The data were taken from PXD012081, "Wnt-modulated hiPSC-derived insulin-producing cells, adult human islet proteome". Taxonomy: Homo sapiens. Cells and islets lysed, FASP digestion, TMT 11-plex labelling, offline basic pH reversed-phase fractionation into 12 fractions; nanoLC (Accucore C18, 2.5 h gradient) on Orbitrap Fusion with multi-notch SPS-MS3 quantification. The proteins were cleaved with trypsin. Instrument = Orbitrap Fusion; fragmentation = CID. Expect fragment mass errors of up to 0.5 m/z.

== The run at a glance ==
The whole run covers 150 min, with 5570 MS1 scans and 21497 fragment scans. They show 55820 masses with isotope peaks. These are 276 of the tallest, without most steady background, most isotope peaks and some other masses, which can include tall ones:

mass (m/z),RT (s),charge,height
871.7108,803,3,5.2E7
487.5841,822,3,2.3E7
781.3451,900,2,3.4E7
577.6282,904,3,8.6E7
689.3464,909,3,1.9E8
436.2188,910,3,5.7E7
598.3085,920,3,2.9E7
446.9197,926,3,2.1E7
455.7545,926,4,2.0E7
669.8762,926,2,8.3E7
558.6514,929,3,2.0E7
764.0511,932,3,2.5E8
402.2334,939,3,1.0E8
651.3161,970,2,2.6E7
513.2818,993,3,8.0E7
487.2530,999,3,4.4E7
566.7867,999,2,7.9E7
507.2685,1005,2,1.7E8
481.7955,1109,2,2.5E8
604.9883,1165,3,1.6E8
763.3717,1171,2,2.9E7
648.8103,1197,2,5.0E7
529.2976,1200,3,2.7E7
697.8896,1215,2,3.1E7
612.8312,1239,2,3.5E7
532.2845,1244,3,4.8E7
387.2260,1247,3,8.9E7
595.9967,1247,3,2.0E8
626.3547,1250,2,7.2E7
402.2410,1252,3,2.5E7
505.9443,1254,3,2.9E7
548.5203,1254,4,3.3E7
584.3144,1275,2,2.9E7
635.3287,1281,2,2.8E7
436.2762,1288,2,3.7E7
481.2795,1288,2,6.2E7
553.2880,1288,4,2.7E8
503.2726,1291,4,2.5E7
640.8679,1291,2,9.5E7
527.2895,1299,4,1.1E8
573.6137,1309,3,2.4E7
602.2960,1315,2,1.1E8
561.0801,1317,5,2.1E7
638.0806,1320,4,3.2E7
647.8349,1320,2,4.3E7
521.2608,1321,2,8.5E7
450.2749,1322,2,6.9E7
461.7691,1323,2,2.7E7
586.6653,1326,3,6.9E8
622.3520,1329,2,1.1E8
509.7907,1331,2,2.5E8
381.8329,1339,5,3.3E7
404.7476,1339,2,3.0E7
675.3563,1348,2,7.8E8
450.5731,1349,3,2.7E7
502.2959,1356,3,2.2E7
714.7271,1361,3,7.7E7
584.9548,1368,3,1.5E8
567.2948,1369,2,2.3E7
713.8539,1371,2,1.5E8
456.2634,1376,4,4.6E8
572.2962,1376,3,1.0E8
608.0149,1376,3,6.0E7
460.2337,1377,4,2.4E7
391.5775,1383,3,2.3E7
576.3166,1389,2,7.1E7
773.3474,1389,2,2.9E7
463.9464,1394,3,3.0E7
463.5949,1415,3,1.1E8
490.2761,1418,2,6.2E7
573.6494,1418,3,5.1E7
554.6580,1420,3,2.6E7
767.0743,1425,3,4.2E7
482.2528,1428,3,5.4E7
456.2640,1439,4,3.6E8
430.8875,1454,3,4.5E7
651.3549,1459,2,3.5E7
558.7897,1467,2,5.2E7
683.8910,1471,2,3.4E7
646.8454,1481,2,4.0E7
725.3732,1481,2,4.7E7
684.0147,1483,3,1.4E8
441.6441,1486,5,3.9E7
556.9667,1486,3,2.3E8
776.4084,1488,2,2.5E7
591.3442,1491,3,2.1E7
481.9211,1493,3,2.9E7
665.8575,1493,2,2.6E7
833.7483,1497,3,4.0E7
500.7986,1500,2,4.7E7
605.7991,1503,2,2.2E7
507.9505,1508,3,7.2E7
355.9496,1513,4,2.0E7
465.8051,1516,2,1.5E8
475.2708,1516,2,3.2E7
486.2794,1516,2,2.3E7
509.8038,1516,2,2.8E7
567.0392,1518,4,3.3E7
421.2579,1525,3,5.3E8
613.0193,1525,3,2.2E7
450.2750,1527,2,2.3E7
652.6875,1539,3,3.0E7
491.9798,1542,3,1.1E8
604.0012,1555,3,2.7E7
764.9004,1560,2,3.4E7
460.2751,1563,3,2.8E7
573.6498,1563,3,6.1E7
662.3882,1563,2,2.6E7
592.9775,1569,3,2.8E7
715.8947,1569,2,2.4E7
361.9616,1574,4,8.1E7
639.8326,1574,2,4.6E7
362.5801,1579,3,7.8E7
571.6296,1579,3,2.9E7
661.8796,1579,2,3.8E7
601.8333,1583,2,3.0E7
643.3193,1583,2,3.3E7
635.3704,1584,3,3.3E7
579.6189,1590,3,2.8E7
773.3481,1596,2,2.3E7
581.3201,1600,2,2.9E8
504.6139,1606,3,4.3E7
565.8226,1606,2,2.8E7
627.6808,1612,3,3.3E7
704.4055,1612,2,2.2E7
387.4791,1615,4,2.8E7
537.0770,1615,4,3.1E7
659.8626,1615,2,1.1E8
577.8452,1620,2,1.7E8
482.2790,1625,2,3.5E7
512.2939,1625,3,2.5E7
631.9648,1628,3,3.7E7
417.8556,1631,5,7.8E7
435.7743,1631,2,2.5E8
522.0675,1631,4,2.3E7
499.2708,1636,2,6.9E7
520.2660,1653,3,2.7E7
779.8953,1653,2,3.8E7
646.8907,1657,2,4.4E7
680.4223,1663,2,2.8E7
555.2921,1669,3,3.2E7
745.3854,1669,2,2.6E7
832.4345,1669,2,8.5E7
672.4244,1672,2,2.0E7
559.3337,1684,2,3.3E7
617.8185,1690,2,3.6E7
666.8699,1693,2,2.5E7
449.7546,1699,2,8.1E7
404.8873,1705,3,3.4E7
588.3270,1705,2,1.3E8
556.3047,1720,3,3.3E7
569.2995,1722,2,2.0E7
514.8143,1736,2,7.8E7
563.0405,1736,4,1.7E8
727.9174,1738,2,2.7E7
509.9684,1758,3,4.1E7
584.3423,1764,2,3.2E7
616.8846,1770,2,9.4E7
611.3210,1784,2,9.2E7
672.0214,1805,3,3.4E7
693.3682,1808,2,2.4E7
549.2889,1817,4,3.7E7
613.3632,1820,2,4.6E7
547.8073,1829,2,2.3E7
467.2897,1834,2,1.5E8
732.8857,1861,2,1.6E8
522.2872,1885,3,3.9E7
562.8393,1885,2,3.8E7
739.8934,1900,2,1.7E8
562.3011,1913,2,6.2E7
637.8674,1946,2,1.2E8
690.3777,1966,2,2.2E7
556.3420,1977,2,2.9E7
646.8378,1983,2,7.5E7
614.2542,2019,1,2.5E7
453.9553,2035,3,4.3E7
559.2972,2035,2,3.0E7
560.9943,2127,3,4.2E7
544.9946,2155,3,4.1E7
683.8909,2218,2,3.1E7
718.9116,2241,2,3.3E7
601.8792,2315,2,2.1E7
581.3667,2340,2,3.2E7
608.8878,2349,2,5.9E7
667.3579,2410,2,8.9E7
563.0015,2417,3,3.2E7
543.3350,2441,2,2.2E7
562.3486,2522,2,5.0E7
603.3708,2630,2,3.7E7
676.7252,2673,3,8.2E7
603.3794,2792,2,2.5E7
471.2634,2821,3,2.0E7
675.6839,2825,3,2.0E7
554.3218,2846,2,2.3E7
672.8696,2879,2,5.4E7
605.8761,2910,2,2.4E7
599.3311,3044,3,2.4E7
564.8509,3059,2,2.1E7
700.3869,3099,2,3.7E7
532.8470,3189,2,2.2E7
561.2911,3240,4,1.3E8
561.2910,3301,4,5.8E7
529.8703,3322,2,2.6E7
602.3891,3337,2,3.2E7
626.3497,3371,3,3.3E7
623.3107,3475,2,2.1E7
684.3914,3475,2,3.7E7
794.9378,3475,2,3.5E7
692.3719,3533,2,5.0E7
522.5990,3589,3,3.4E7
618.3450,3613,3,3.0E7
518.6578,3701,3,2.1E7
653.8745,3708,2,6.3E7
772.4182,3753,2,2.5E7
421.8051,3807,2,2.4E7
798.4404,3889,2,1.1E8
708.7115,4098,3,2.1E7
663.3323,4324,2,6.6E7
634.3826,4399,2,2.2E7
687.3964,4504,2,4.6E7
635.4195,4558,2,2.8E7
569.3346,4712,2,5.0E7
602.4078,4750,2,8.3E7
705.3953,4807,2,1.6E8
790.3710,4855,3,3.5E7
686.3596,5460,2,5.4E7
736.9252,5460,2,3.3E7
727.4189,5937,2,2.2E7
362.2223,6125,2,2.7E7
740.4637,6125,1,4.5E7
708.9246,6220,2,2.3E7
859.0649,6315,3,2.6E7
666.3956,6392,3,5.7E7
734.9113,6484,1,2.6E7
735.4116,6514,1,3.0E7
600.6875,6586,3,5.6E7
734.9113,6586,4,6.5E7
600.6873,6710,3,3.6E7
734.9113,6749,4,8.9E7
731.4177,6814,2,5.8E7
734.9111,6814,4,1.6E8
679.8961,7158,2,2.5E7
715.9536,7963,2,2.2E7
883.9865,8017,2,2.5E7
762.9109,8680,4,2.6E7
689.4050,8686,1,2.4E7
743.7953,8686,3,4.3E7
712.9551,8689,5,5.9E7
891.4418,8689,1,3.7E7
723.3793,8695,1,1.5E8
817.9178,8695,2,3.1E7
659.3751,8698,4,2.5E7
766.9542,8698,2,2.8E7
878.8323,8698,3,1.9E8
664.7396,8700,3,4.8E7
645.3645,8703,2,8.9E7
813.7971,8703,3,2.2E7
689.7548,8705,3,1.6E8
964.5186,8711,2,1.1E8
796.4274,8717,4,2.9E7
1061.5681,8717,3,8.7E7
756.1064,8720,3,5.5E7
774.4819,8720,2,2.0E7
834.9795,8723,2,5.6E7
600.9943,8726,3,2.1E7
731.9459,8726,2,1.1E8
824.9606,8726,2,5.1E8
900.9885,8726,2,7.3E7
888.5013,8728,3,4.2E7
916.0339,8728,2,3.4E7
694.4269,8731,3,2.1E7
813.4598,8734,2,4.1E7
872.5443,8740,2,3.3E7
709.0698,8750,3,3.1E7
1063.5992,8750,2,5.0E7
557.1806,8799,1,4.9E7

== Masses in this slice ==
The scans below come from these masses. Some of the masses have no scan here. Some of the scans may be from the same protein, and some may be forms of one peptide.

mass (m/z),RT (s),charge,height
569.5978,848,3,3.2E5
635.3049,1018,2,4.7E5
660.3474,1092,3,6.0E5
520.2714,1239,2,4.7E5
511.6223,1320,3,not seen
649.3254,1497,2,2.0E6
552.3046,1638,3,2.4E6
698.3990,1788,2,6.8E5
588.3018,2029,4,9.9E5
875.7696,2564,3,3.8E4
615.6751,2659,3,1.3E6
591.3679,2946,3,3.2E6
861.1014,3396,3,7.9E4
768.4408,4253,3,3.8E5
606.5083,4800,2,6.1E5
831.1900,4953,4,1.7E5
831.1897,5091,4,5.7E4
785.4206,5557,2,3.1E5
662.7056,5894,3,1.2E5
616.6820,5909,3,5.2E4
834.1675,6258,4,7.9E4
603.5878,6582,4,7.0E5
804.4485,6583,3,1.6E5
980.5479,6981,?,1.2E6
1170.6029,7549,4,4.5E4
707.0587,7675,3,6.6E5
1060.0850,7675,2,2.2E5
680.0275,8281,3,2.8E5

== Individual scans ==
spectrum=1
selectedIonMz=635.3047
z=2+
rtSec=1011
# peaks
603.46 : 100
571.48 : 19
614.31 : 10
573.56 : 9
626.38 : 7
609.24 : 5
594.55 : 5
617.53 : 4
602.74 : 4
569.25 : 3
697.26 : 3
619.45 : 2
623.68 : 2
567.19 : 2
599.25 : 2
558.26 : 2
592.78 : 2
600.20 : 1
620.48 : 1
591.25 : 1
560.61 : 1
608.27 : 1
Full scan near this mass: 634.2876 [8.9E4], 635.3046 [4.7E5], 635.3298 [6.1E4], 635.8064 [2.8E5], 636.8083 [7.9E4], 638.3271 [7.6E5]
Ranked matches:
#1 [TMT6plex]-VEDVM[Oxidation]M[Oxidation]ER - 0.60
#2 none of these - 0.40
Identified fragments:
697.26 y5
573.56 b3
626.38 parent-H2O++

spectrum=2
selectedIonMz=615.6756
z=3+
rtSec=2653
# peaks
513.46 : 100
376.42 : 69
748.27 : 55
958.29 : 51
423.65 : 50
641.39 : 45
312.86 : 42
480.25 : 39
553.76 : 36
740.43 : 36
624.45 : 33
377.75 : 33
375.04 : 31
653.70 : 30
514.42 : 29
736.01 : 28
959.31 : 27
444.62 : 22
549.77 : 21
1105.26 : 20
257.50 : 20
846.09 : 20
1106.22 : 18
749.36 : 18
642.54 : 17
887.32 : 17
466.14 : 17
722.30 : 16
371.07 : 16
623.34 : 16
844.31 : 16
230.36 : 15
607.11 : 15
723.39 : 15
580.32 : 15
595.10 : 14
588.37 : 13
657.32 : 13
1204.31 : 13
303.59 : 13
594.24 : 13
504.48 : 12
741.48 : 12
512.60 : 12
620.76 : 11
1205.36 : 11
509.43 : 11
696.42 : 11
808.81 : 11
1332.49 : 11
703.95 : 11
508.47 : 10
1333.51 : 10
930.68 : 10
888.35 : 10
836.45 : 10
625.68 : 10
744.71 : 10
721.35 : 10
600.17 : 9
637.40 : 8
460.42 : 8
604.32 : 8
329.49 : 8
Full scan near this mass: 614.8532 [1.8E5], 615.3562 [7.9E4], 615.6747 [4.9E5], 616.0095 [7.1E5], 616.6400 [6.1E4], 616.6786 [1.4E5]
Ranked matches:
#1 [TMT6plex]-TEQC[Carbamidomethyl]PLFVQHK[TMT6plex] - 0.99
Identified fragments:
376.42 y1
513.46 y2
641.39 y3
740.43 y4
887.32 y5
444.62 y5++
549.77 y7++
460.42 b2
588.37 b3
748.27 b4
423.65 b5++
958.29 b6
553.76 b7++
1332.49 b9
623.34 y3-H2O
514.42 y2 isotope
642.54 y3 isotope
741.48 y4 isotope
749.36 b4 isotope
888.35 y5 isotope
959.31 b6 isotope
1333.51 b9 isotope

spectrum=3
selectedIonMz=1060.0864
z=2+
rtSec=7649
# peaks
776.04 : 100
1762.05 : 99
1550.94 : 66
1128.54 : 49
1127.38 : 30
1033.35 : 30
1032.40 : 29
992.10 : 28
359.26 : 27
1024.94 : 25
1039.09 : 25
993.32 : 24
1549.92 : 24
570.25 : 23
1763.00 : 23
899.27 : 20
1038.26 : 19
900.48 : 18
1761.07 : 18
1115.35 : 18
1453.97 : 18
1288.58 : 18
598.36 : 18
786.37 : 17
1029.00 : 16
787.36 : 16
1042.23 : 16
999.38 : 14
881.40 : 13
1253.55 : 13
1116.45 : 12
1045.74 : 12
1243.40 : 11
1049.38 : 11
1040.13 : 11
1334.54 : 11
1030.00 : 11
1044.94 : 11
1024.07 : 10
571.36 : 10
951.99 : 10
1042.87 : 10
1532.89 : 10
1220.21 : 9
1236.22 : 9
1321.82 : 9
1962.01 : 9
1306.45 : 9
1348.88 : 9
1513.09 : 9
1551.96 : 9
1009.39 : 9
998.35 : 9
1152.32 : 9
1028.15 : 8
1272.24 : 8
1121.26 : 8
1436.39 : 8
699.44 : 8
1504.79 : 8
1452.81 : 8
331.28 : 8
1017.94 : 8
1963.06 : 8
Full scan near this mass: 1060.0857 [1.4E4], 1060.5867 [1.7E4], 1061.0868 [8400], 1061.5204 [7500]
Ranked matches:
#1 [TMT6plex]-EPNPPIDEVISTPGVVAR - 0.99
Identified fragments:
598.36 y6
699.44 y7
786.37 y8
899.27 y9
998.35 y10
1127.38 y11
1452.81 y14
1549.92 y15
1761.07 y17
359.26 b1
570.25 b3
1504.79 b12-NH3
331.28 a1
881.40 y9-H2O or y17++
571.36 b3 isotope

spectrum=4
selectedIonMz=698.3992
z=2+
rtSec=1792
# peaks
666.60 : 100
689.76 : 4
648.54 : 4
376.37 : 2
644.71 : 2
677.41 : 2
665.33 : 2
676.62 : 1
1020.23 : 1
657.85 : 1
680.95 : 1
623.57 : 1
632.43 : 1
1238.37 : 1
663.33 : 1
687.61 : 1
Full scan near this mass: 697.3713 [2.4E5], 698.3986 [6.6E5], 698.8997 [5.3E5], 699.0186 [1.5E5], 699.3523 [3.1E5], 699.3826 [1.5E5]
Ranked matches:
#1 [TMT6plex]-M[Oxidation]ESTNLVK[TMT6plex] - 0.60
#2 none of these - 0.40
Identified fragments:
376.37 y1

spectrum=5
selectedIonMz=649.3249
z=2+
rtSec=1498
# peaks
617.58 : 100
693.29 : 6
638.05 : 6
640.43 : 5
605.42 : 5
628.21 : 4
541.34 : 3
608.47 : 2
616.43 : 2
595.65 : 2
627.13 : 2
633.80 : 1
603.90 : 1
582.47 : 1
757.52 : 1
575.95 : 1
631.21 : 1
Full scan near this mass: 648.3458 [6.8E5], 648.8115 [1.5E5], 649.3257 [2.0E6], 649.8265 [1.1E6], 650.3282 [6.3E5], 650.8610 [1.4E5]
Ranked matches:
#1 [TMT6plex]-LM[Oxidation]DVC[Carbamidomethyl]ATSR - 0.60
#2 none of these - 0.40
Identified fragments:
693.29 y6
605.42 b3
640.43 parent-H2O++

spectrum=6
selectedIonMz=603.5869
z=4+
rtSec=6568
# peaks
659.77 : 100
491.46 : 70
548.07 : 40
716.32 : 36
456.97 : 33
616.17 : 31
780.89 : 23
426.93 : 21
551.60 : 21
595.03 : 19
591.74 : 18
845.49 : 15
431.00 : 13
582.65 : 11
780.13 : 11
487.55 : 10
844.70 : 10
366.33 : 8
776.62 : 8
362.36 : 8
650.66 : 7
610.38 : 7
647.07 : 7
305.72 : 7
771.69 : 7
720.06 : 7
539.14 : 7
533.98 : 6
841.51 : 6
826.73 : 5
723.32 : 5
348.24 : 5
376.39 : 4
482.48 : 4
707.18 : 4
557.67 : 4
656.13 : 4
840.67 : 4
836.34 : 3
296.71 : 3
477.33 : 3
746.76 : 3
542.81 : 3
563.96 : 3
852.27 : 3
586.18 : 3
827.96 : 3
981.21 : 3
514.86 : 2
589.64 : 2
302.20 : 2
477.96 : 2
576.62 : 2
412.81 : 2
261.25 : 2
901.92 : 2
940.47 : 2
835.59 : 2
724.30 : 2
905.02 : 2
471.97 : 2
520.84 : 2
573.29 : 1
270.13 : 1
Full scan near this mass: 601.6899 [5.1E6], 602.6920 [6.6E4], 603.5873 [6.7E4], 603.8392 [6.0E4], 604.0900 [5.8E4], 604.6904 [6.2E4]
Ranked matches:
#1 [TMT6plex]-HATALEELSEQLEQAK[TMT6plex]R - 0.99
Identified fragments:
366.33 y4++
431.00 y5++
487.55 y6++
551.60 y7++
616.17 y8++
659.77 y9++
716.32 y10++
780.89 y11++
844.70 y12++
610.38 b4
723.32 b5
426.93 b6++
491.46 b7++
548.07 b8++
591.74 b9++
720.06 b11++
776.62 b12++
582.65 b9-H2O++
724.30 b5 isotope

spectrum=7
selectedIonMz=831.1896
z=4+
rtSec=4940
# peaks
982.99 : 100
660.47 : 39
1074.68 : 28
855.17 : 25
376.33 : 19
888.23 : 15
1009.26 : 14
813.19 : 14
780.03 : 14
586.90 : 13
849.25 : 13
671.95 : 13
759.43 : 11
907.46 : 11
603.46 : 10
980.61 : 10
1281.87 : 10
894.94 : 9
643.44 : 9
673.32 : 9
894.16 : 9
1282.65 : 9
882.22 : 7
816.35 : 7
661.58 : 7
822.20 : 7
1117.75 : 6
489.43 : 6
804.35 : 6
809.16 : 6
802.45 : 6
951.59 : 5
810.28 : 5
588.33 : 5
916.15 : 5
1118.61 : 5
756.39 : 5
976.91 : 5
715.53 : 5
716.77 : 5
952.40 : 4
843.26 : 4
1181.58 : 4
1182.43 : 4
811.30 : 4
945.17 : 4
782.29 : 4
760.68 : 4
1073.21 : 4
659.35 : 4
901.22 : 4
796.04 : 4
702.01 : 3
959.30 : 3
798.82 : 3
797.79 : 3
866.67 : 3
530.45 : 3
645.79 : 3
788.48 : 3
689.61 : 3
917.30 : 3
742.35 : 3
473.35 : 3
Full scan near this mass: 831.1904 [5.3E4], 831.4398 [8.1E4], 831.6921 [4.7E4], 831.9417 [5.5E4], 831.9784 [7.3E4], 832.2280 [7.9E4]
Ranked matches:
#1 [TMT6plex]-QK[TMT6plex]PM[Oxidation]NVGLSETQN[Deamidated]GGMSQEAVGNIK[TMT6plex] - 0.80
#2 [TMT6plex]-QK[TMT6plex]PM[Oxidation]NVGLSETQ[Deamidated]NGGMSQEAVGNIK[TMT6plex] - 0.10
Identified fragments, assuming the first:
376.33 y1
489.43 y2
603.46 y3
660.47 y4
759.43 y5
715.53 b2
586.90 b6++
671.95 b8++
780.03 b10++
894.94 b12++
980.61 b14++
1009.26 b15++
1074.68 b16++
643.44 y4-NH3
982.99 y24-H2O+++ or b24+++
661.58 y4 isotope

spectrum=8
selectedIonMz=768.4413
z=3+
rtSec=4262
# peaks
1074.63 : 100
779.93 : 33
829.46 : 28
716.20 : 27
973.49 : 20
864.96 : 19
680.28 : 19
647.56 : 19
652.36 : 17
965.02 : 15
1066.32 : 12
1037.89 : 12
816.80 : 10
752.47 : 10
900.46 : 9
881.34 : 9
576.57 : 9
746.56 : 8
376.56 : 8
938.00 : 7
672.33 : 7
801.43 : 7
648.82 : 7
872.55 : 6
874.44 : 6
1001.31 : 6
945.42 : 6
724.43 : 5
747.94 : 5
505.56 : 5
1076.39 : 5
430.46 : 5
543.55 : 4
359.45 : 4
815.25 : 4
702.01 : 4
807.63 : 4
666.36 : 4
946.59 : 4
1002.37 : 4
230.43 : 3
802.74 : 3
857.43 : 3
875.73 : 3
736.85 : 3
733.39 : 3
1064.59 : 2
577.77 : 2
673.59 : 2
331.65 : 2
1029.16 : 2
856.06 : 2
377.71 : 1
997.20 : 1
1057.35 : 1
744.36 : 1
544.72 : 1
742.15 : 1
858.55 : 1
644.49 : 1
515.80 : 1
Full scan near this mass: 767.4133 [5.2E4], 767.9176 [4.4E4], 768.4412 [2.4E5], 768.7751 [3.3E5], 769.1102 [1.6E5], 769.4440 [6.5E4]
Ranked matches:
#1 [TMT6plex]-EALEEAEK[TMT6plex]AQVAAEK[TMT6plex] - 0.99
Identified fragments:
376.56 y1
505.56 y2
576.57 y3
647.56 y4
746.56 y5
652.36 y8++
816.80 y11++
881.34 y12++
973.49 y14++
430.46 b2
543.55 b3
672.33 b4
801.43 b5
872.55 b6
680.28 b8++
829.46 b11++
864.96 b12++
900.46 b13++
377.71 y1 isotope
544.72 b3 isotope
577.77 y3 isotope

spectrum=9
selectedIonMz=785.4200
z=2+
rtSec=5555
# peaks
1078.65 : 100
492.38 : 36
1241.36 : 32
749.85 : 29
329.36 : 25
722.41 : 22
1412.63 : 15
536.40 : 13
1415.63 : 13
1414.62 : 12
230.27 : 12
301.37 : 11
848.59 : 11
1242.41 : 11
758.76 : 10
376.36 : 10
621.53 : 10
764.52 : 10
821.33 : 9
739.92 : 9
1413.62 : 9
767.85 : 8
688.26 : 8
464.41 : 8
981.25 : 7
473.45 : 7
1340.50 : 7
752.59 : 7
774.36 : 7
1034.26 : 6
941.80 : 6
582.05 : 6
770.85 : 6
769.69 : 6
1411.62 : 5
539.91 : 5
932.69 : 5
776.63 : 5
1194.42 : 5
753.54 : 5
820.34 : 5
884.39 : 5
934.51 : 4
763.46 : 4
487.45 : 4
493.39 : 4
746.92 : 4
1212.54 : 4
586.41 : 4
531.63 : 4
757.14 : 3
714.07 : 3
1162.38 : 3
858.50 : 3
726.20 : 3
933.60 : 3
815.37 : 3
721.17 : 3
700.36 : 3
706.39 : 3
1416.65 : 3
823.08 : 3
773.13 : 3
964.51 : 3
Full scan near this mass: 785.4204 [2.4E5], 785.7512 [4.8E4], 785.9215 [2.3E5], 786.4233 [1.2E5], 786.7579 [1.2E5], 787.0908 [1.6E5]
Ranked matches:
#1 [TMT6plex]-VYPC[Carbamidomethyl]VWC[Carbamidomethyl]K[TMT6plex] - 0.99
Identified fragments:
376.36 y1
536.40 y2
722.41 y3
821.33 y4
1078.65 y6
539.91 y6++
621.53 y7++
329.36 b1
492.38 b2
848.59 b5
964.51 y5-NH3
301.37 a1
464.41 a2
776.63 parent-H2O++
493.39 b2 isotope

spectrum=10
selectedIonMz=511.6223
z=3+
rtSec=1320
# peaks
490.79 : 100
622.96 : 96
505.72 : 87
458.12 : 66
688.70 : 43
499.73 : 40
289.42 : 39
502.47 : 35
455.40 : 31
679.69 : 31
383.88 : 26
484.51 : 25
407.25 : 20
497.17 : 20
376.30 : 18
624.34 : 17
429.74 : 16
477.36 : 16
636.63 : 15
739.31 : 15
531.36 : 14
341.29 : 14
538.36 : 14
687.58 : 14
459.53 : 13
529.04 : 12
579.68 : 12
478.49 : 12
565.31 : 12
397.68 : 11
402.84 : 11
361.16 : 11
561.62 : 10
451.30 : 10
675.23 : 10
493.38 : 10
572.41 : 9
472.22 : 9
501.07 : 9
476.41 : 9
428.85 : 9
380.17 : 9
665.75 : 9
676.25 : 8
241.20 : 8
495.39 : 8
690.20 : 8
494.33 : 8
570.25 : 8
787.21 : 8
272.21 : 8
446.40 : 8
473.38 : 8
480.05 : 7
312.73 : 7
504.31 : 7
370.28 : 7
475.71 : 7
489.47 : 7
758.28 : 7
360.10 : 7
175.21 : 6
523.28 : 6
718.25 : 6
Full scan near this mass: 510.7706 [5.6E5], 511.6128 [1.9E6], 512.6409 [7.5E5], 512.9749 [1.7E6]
Ranked matches:
#1 [TMT6plex]-GHVTGIDM[Oxidation]TK[TMT6plex] - 0.99
Identified fragments:
376.30 y1
477.36 y2
739.31 y4
370.28 y4++
523.28 b3
341.29 b5++
397.68 b6++
529.04 b8++
570.25 b9-H2O++
495.39 a3
455.40 y6++ or b7++
624.34 y3 or b4

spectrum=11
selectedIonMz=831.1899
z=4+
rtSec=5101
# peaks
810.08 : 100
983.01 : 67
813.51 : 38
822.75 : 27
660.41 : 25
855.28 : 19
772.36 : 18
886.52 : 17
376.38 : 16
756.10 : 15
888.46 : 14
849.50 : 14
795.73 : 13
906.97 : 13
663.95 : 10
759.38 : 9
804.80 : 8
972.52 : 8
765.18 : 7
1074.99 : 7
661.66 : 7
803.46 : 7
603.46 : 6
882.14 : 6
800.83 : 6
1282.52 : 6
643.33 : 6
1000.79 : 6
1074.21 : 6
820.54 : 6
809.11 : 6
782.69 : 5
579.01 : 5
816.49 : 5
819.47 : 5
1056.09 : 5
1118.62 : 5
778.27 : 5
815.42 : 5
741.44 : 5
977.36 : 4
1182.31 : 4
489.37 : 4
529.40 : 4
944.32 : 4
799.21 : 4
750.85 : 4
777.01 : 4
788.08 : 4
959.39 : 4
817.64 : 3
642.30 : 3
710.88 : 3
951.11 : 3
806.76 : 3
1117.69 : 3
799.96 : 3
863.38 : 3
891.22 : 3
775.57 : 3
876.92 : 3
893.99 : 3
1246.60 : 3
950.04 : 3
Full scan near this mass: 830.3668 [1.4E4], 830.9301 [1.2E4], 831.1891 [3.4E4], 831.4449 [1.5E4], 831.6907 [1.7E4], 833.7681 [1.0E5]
Ranked matches:
#1 [TMT6plex]-QK[TMT6plex]PMNVGLSETQN[Deamidated]GGM[Oxidation]SQEAVGNIK[TMT6plex] - 0.90
Identified fragments:
376.38 y1
489.37 y2
603.46 y3
660.41 y4
759.38 y5
663.95 b8++
772.36 b10++
822.75 b11++
886.52 b12++
972.52 b14++
813.51 y6-NH3 or b11-H2O++
983.01 y24-H2O+++ or b24+++

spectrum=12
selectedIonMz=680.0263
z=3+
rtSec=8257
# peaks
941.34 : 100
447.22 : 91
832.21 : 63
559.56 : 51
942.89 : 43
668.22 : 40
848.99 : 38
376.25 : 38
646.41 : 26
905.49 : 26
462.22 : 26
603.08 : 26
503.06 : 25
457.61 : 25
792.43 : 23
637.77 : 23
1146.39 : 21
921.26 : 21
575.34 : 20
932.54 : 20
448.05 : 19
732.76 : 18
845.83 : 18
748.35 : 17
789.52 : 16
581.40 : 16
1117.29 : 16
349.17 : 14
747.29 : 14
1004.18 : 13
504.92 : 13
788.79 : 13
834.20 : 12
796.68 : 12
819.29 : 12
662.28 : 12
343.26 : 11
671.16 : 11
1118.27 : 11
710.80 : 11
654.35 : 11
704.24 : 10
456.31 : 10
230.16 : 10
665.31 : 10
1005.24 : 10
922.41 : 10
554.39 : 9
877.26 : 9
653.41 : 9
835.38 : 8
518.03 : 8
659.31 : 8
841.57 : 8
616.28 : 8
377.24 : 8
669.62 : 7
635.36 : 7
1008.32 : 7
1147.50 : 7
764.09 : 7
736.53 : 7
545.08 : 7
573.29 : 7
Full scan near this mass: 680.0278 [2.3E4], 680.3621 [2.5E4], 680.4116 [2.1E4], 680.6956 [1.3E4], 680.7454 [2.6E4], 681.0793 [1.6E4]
Ranked matches:
#1 [TMT6plex]-TTLADC[Carbamidomethyl]LISSN[Deamidated]GIISSR - 0.85
#2 none of these - 0.15
Identified fragments:
349.17 y3
462.22 y4
575.34 y5
834.20 y8
921.26 y9
518.03 y10++
654.35 y12++
545.08 b3
616.28 b4
559.56 b8++
603.08 b9++
646.41 b10++
788.79 b13++
932.54 b16++
747.29 y7 or y14++
835.38 y8 isotope
922.41 y9 isotope

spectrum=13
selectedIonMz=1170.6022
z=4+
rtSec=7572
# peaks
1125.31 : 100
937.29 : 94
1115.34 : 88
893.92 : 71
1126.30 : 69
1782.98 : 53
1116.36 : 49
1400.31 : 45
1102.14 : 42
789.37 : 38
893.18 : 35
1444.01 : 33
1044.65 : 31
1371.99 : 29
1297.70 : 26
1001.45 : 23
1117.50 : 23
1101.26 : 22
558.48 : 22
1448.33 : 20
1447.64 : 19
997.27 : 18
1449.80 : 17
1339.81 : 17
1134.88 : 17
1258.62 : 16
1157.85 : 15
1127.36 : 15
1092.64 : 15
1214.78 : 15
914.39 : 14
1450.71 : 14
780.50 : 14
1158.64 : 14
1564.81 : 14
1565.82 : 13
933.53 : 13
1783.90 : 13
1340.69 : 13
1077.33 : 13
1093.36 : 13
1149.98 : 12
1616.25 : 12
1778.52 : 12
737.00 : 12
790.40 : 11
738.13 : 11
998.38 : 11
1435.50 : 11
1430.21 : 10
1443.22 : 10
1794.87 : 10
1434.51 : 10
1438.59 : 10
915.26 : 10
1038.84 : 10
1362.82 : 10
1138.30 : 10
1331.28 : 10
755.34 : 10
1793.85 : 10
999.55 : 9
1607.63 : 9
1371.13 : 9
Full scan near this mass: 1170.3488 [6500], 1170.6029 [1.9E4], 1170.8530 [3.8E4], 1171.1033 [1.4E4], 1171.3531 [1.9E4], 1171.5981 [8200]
Ranked matches:
#1 [TMT6plex]-FYSQQNQPNLDTQSGPESLLN[Deamidated]SQSPESK[TMT6plex]PQTPSQTK[TMT6plex] - 0.65
#2 [TMT6plex]-FYSQQNQPNLDTQSGPESLLNSQ[Deamidated]SPESK[TMT6plex]PQTPSQTK[TMT6plex] - 0.15
#3 [TMT6plex]-FYSQQNQPNLDTQSGPESLLNSQSPESK[TMT6plex]PQTPSQTK[TMT6plex] as its M+1 isotope - 0.05
Identified fragments, assuming the first:
789.37 y5
1115.34 y8
780.50 y10++
893.18 y12++
937.29 y13++
1044.65 y15++
1102.14 y16++
1258.62 y19++
1371.99 y21++
1400.31 y22++
1444.01 y23++
1616.25 y26++
755.34 b4
997.27 b6
1125.31 b7
1793.85 b13
1339.81 b22++
1447.64 b24++
1782.98 b28++
1438.59 b24-H2O++
737.00 y9++ or b4-H2O
1001.45 y7-NH3 or y14++
790.40 y5 isotope
998.38 b6 isotope
1116.36 y8 isotope
1126.30 b7 isotope
1794.87 b13 isotope

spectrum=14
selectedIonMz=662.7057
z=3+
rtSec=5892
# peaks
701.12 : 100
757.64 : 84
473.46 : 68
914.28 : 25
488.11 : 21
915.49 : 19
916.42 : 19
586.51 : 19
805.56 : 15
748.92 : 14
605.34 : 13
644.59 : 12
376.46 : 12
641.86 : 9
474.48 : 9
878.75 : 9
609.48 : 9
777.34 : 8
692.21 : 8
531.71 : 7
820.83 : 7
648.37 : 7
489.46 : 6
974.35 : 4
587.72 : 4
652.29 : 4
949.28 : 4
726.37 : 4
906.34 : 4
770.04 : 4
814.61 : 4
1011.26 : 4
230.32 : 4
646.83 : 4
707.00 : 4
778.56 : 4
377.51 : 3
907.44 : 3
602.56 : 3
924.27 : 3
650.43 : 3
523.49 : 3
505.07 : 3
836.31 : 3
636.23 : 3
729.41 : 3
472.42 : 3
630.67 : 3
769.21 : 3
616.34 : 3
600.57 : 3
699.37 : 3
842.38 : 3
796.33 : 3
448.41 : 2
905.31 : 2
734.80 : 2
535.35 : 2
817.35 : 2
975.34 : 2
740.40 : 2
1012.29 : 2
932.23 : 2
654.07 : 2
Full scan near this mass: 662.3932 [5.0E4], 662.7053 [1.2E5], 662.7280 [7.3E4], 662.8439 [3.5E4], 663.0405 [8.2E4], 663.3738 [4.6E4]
Ranked matches:
#1 [TMT6plex]-NSGSGNADLQNLLPK[TMT6plex] - 0.99
Identified fragments:
376.46 y1
473.46 y2
586.51 y3
488.11 b3
817.35 b7
644.59 b11++
701.12 b12++
757.64 b13++
729.41 b6-NH3
377.51 y1 isotope
474.48 y2 isotope

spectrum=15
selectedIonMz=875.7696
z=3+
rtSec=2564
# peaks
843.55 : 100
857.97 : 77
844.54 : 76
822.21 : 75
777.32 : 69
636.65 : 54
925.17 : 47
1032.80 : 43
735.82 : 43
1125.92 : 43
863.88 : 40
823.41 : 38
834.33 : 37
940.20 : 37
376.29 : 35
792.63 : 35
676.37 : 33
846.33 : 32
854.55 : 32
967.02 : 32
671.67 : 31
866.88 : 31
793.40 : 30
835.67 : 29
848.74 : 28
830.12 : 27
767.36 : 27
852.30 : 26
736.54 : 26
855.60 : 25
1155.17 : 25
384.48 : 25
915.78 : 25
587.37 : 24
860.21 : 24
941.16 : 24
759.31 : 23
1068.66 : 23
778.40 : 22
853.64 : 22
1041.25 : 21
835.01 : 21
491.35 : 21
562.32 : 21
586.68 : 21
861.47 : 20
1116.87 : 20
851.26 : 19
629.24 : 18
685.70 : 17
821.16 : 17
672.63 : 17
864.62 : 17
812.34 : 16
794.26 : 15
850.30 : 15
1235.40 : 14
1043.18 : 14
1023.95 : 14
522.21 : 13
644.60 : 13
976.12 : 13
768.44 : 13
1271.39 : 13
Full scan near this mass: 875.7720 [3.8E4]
Ranked matches:
#1 [TMT6plex]-RHEDFEEVAQNTYTNADK[TMT6plex] - 0.99
Identified fragments:
376.29 y1
491.35 y2
562.32 y3
676.37 y4
777.32 y5
940.20 y6
1041.25 y7
767.36 b4
384.48 b4++
522.21 b6++
586.68 b7++
1271.39 b8
636.65 b8++
671.67 b9++
735.82 b10++
843.55 b12++
925.17 b13++
1032.80 b15++
1125.92 b17++
759.31 y5-H2O
768.44 b4 isotope
778.40 y5 isotope
941.16 y6 isotope

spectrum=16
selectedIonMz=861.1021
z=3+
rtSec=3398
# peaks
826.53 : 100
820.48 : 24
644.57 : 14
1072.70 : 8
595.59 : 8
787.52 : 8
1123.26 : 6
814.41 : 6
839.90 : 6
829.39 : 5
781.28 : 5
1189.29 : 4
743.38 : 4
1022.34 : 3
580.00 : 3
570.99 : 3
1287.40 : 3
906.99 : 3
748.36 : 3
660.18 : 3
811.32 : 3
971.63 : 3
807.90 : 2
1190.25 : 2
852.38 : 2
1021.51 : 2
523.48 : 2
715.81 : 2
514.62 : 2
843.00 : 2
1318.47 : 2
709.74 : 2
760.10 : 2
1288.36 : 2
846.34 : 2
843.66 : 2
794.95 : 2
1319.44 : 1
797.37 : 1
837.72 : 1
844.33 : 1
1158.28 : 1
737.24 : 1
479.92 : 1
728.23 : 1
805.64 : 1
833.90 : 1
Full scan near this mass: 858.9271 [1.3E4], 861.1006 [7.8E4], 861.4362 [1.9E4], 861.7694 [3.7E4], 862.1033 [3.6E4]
Ranked matches: unassigned

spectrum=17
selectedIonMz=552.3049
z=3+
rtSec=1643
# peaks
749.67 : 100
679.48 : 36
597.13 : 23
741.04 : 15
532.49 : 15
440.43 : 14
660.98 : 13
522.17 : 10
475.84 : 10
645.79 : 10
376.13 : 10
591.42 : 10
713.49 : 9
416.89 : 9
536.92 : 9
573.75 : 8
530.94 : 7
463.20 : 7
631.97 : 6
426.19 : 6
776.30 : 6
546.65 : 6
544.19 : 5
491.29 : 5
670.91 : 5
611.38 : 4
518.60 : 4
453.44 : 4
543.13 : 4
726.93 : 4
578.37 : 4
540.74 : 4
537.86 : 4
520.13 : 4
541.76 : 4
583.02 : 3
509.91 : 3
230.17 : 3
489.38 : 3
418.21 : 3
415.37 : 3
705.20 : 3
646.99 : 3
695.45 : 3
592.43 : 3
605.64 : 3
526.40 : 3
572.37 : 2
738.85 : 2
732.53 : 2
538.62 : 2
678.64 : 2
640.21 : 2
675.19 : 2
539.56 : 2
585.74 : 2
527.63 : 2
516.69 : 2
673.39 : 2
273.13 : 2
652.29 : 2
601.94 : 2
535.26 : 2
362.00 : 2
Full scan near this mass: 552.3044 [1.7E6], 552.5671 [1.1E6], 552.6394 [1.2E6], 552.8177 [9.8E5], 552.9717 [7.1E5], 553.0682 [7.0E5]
Ranked matches:
#1 [TMT6plex]-YK[TMT6plex]EALEQC[Carbamidomethyl]R - 0.99
Identified fragments:
463.20 y3
776.30 y6
376.13 b2++
440.43 b3++
475.84 b4++
532.49 b5++
597.13 b6++
660.98 b7++
741.04 b8++

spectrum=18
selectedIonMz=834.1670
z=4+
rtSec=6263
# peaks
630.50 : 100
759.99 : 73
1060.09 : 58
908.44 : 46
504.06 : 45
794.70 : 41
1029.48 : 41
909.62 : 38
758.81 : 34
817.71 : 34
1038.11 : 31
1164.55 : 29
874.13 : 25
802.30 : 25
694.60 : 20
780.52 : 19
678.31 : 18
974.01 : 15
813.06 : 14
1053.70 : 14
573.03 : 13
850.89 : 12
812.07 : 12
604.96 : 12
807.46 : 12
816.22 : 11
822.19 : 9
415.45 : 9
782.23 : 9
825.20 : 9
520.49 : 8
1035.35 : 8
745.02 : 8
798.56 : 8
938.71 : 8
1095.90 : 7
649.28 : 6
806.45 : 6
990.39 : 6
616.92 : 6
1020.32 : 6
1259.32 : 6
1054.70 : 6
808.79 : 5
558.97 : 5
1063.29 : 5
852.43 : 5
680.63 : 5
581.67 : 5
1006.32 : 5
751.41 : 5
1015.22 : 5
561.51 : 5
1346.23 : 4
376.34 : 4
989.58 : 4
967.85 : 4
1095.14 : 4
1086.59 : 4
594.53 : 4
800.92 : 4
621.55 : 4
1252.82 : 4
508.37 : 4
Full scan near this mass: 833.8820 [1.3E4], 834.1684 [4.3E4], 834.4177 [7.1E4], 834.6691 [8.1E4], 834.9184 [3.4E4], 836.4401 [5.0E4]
Ranked matches:
#1 [TMT6plex]-GRAEGEWEDQEALDYFSDK[TMT6plex]ESGK[TMT6plex] - 0.99
Identified fragments:
376.34 y1
520.49 y3
649.28 y4
504.06 y5++
561.51 y6++
604.96 y7++
678.31 y8++
759.99 y9++
817.71 y10++
874.13 y11++
974.01 y13++
1038.11 y14++
1346.23 y19++
508.37 b7++
573.03 b8++
630.50 b9++
694.60 b10++
758.81 b11++
794.70 b12++
850.89 b13++
908.44 b14++
1164.55 b18++
989.58 y5-NH3
1086.59 y15-H2O++
415.45 b6++ or a2

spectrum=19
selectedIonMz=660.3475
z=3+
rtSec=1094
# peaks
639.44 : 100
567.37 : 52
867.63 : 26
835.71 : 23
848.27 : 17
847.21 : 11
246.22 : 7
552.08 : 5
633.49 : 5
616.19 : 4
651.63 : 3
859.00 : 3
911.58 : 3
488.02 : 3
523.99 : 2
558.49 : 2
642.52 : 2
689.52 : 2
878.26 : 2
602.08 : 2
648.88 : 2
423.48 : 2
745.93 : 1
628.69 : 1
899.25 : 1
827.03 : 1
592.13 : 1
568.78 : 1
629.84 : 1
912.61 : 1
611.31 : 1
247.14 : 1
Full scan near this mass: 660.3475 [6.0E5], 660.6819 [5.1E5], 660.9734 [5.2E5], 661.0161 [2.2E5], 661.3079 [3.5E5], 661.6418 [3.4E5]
Ranked matches:
#1 [TMT6plex]-K[TMT6plex]EEEQQM[Oxidation]LQDAR - 0.99
Identified fragments:
246.22 y2
567.37 y9++
488.02 b4++
552.08 b5++
616.19 b6++
689.52 b7++
867.63 b10++

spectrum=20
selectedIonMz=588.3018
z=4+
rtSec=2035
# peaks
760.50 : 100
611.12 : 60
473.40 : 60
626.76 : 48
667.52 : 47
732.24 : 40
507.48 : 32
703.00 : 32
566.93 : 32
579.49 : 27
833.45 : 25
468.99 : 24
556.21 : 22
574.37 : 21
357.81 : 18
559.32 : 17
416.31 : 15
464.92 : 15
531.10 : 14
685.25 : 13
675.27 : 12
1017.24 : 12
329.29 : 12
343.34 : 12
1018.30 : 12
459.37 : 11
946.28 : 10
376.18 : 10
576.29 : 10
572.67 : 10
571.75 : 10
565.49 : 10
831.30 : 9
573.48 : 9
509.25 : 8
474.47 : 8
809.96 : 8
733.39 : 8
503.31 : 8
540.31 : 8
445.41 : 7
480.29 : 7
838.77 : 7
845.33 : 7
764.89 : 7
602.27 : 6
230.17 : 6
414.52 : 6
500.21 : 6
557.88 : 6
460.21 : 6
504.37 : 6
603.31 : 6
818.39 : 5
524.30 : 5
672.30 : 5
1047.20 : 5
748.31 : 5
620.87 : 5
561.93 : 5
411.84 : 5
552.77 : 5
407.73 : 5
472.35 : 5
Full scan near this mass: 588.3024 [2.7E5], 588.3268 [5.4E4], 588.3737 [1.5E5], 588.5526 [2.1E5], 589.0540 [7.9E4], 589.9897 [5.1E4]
Ranked matches:
#1 [TMT6plex]-DGTATGVDAIC[Carbamidomethyl]THHPDPK[TMT6plex] - 0.99
Identified fragments:
376.18 y1
473.40 y2
685.25 y4
343.34 y4++
411.84 y5++
480.29 y6++
667.52 y9++
703.00 y10++
468.99 y10+++
760.50 y11++
507.48 y11+++
809.96 y12++
559.32 y13+++
503.31 b3
574.37 b4
675.27 b5
732.24 b6
831.30 b7
416.31 b7++
946.28 b8
1017.24 b9
509.25 b9++
764.89 b13++
833.45 b14++
626.76 b16+++
500.21 b9-H2O++
556.21 b4-H2O or b14+++
474.47 y2 isotope
733.39 b6 isotope

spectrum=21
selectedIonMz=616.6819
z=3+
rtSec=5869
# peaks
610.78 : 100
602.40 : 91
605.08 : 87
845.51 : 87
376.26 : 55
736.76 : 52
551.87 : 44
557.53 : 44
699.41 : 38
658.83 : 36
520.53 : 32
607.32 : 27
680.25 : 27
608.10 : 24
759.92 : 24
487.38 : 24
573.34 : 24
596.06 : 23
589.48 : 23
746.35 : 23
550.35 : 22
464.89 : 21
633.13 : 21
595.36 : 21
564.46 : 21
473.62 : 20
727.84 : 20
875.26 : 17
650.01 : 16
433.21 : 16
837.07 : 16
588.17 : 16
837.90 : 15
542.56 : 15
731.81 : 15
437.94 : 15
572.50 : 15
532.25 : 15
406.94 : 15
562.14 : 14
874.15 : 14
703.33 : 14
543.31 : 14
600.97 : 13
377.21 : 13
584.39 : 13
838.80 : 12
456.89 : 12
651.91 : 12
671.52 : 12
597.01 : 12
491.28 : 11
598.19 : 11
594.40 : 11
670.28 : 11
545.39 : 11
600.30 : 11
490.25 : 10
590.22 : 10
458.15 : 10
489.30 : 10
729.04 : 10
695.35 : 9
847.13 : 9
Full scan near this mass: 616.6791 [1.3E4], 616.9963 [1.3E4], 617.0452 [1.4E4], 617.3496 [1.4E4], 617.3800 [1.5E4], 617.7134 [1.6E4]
Ranked matches:
#1 [TMT6plex]-AGM[Oxidation]QLNLEELQK[TMT6plex] - 0.80
#2 none of these - 0.20
Identified fragments:
376.26 y1
633.13 b4
736.76 b11++
551.87 y7++ or b8++
746.35 y4 or b5
610.78 parent-H2O+++
377.21 y1 isotope

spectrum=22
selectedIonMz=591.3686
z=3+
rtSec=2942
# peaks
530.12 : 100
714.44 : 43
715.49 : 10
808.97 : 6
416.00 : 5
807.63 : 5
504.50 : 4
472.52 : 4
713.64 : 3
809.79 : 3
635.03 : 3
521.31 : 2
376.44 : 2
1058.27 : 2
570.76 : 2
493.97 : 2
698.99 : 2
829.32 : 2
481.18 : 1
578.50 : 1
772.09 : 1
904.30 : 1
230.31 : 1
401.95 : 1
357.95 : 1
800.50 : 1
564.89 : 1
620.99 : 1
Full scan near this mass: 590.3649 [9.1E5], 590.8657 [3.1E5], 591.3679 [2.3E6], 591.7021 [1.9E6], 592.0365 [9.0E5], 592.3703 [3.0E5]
Ranked matches: unassigned

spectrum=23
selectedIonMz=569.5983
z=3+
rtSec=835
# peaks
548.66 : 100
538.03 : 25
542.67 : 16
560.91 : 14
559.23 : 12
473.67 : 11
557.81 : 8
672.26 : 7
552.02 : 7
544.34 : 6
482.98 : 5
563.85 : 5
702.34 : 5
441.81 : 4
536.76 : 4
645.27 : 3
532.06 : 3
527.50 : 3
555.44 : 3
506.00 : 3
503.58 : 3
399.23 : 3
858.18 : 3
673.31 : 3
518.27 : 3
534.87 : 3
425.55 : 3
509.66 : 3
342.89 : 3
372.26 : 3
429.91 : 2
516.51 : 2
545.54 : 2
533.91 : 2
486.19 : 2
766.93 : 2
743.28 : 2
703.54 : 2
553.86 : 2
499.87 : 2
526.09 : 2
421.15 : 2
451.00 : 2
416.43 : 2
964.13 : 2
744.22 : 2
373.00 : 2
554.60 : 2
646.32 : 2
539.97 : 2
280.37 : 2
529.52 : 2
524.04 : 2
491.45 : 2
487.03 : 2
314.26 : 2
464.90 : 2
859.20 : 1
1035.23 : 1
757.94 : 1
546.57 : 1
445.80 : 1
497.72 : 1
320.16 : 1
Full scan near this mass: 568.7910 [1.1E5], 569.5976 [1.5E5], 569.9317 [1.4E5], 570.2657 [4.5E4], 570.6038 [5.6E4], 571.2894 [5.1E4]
Ranked matches:
#1 [TMT6plex]-N[Deamidated]GAATGM[Oxidation]DAIC[Carbamidomethyl]SHR - 0.95
Identified fragments:
399.23 y3
559.23 y4
672.26 y5
743.28 y6
372.26 y6++
544.34 b4
645.27 b5
702.34 b6
518.27 b9++
766.93 b13++
473.67 b8-H2O++
545.54 b4 isotope
646.32 b5 isotope
673.31 y5 isotope
703.54 b6 isotope

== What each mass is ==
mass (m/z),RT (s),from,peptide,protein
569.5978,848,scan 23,[TMT6plex]-N[Deamidated]GAATGM[Oxidation]DAIC[Carbamidomethyl]SHR,MUC16
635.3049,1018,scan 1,[TMT6plex]-VEDVM[Oxidation]M[Oxidation]ER (uncertain),"LAMB1, if the peptide is right"
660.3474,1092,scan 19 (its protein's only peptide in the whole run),[TMT6plex]-K[TMT6plex]EEEQQM[Oxidation]LQDAR,PPP1R12B (rests on one peptide)
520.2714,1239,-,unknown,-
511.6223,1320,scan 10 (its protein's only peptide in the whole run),[TMT6plex]-GHVTGIDM[Oxidation]TK[TMT6plex],AS3MT (rests on one peptide)
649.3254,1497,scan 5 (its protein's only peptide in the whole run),[TMT6plex]-LM[Oxidation]DVC[Carbamidomethyl]ATSR (uncertain),"CDK4, if the peptide is right (rests on one peptide)"
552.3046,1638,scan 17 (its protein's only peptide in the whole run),[TMT6plex]-YK[TMT6plex]EALEQC[Carbamidomethyl]R,TAP2 (rests on one peptide)
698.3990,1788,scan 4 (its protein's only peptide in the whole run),[TMT6plex]-M[Oxidation]ESTNLVK[TMT6plex] (uncertain),"ITFG2, if the peptide is right (rests on one peptide)"
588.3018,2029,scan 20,[TMT6plex]-DGTATGVDAIC[Carbamidomethyl]THHPDPK[TMT6plex],MUC16
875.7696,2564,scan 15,[TMT6plex]-RHEDFEEVAQNTYTNADK[TMT6plex],TRIO
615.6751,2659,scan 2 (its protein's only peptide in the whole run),[TMT6plex]-TEQC[Carbamidomethyl]PLFVQHK[TMT6plex],UNK (rests on one peptide)
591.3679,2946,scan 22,unknown,-
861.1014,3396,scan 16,unknown,-
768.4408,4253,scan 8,[TMT6plex]-EALEEAEK[TMT6plex]AQVAAEK[TMT6plex],LAMB1
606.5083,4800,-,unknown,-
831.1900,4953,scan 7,[TMT6plex]-QK[TMT6plex]PM[Oxidation]NVGLSETQN[Deamidated]GGMSQEAVGNIK[TMT6plex] (site uncertain),DDX18
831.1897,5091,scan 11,[TMT6plex]-QK[TMT6plex]PMNVGLSETQN[Deamidated]GGM[Oxidation]SQEAVGNIK[TMT6plex],DDX18
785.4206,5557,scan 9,[TMT6plex]-VYPC[Carbamidomethyl]VWC[Carbamidomethyl]K[TMT6plex],ZMYM3
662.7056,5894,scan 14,[TMT6plex]-NSGSGNADLQNLLPK[TMT6plex],TRIO
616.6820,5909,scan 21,[TMT6plex]-AGM[Oxidation]QLNLEELQK[TMT6plex] (uncertain),"GOLGA2, if the peptide is right"
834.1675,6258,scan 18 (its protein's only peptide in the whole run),[TMT6plex]-GRAEGEWEDQEALDYFSDK[TMT6plex]ESGK[TMT6plex],BCLAF1 (rests on one peptide)
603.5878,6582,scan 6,[TMT6plex]-HATALEELSEQLEQAK[TMT6plex]R,MYH10
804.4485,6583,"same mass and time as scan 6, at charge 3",[TMT6plex]-HATALEELSEQLEQAK[TMT6plex]R,MYH10
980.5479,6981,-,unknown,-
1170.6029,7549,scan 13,[TMT6plex]-FYSQQNQPNLDTQSGPESLLN[Deamidated]SQSPESK[TMT6plex]PQTPSQTK[TMT6plex] (modification uncertain),ZMYM3
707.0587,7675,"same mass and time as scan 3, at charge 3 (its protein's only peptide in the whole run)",[TMT6plex]-EPNPPIDEVISTPGVVAR,KPNA1 (rests on one peptide)
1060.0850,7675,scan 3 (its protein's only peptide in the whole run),[TMT6plex]-EPNPPIDEVISTPGVVAR,KPNA1 (rests on one peptide)
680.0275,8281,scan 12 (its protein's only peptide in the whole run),[TMT6plex]-TTLADC[Carbamidomethyl]LISSN[Deamidated]GIISSR,EFL1 (rests on one peptide)

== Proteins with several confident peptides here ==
- Scans 9 and 13: 2 peptides of Zinc finger MYM-type protein 3 (ZMYM3, Q14202). These scans cover residues 495-502 and 751-786 of its 1370 residues.
- Scans 14 and 15: 2 peptides of Triple functional domain protein (TRIO, O75962). These scans cover residues 296-310 and 609-626 of its 3097 residues.
- Scans 20 and 23: 2 peptides of Mucin-16 (MUC16, Q8WXI7). These scans cover residues 12917-12930 and 13697-13714 of its 14507 residues.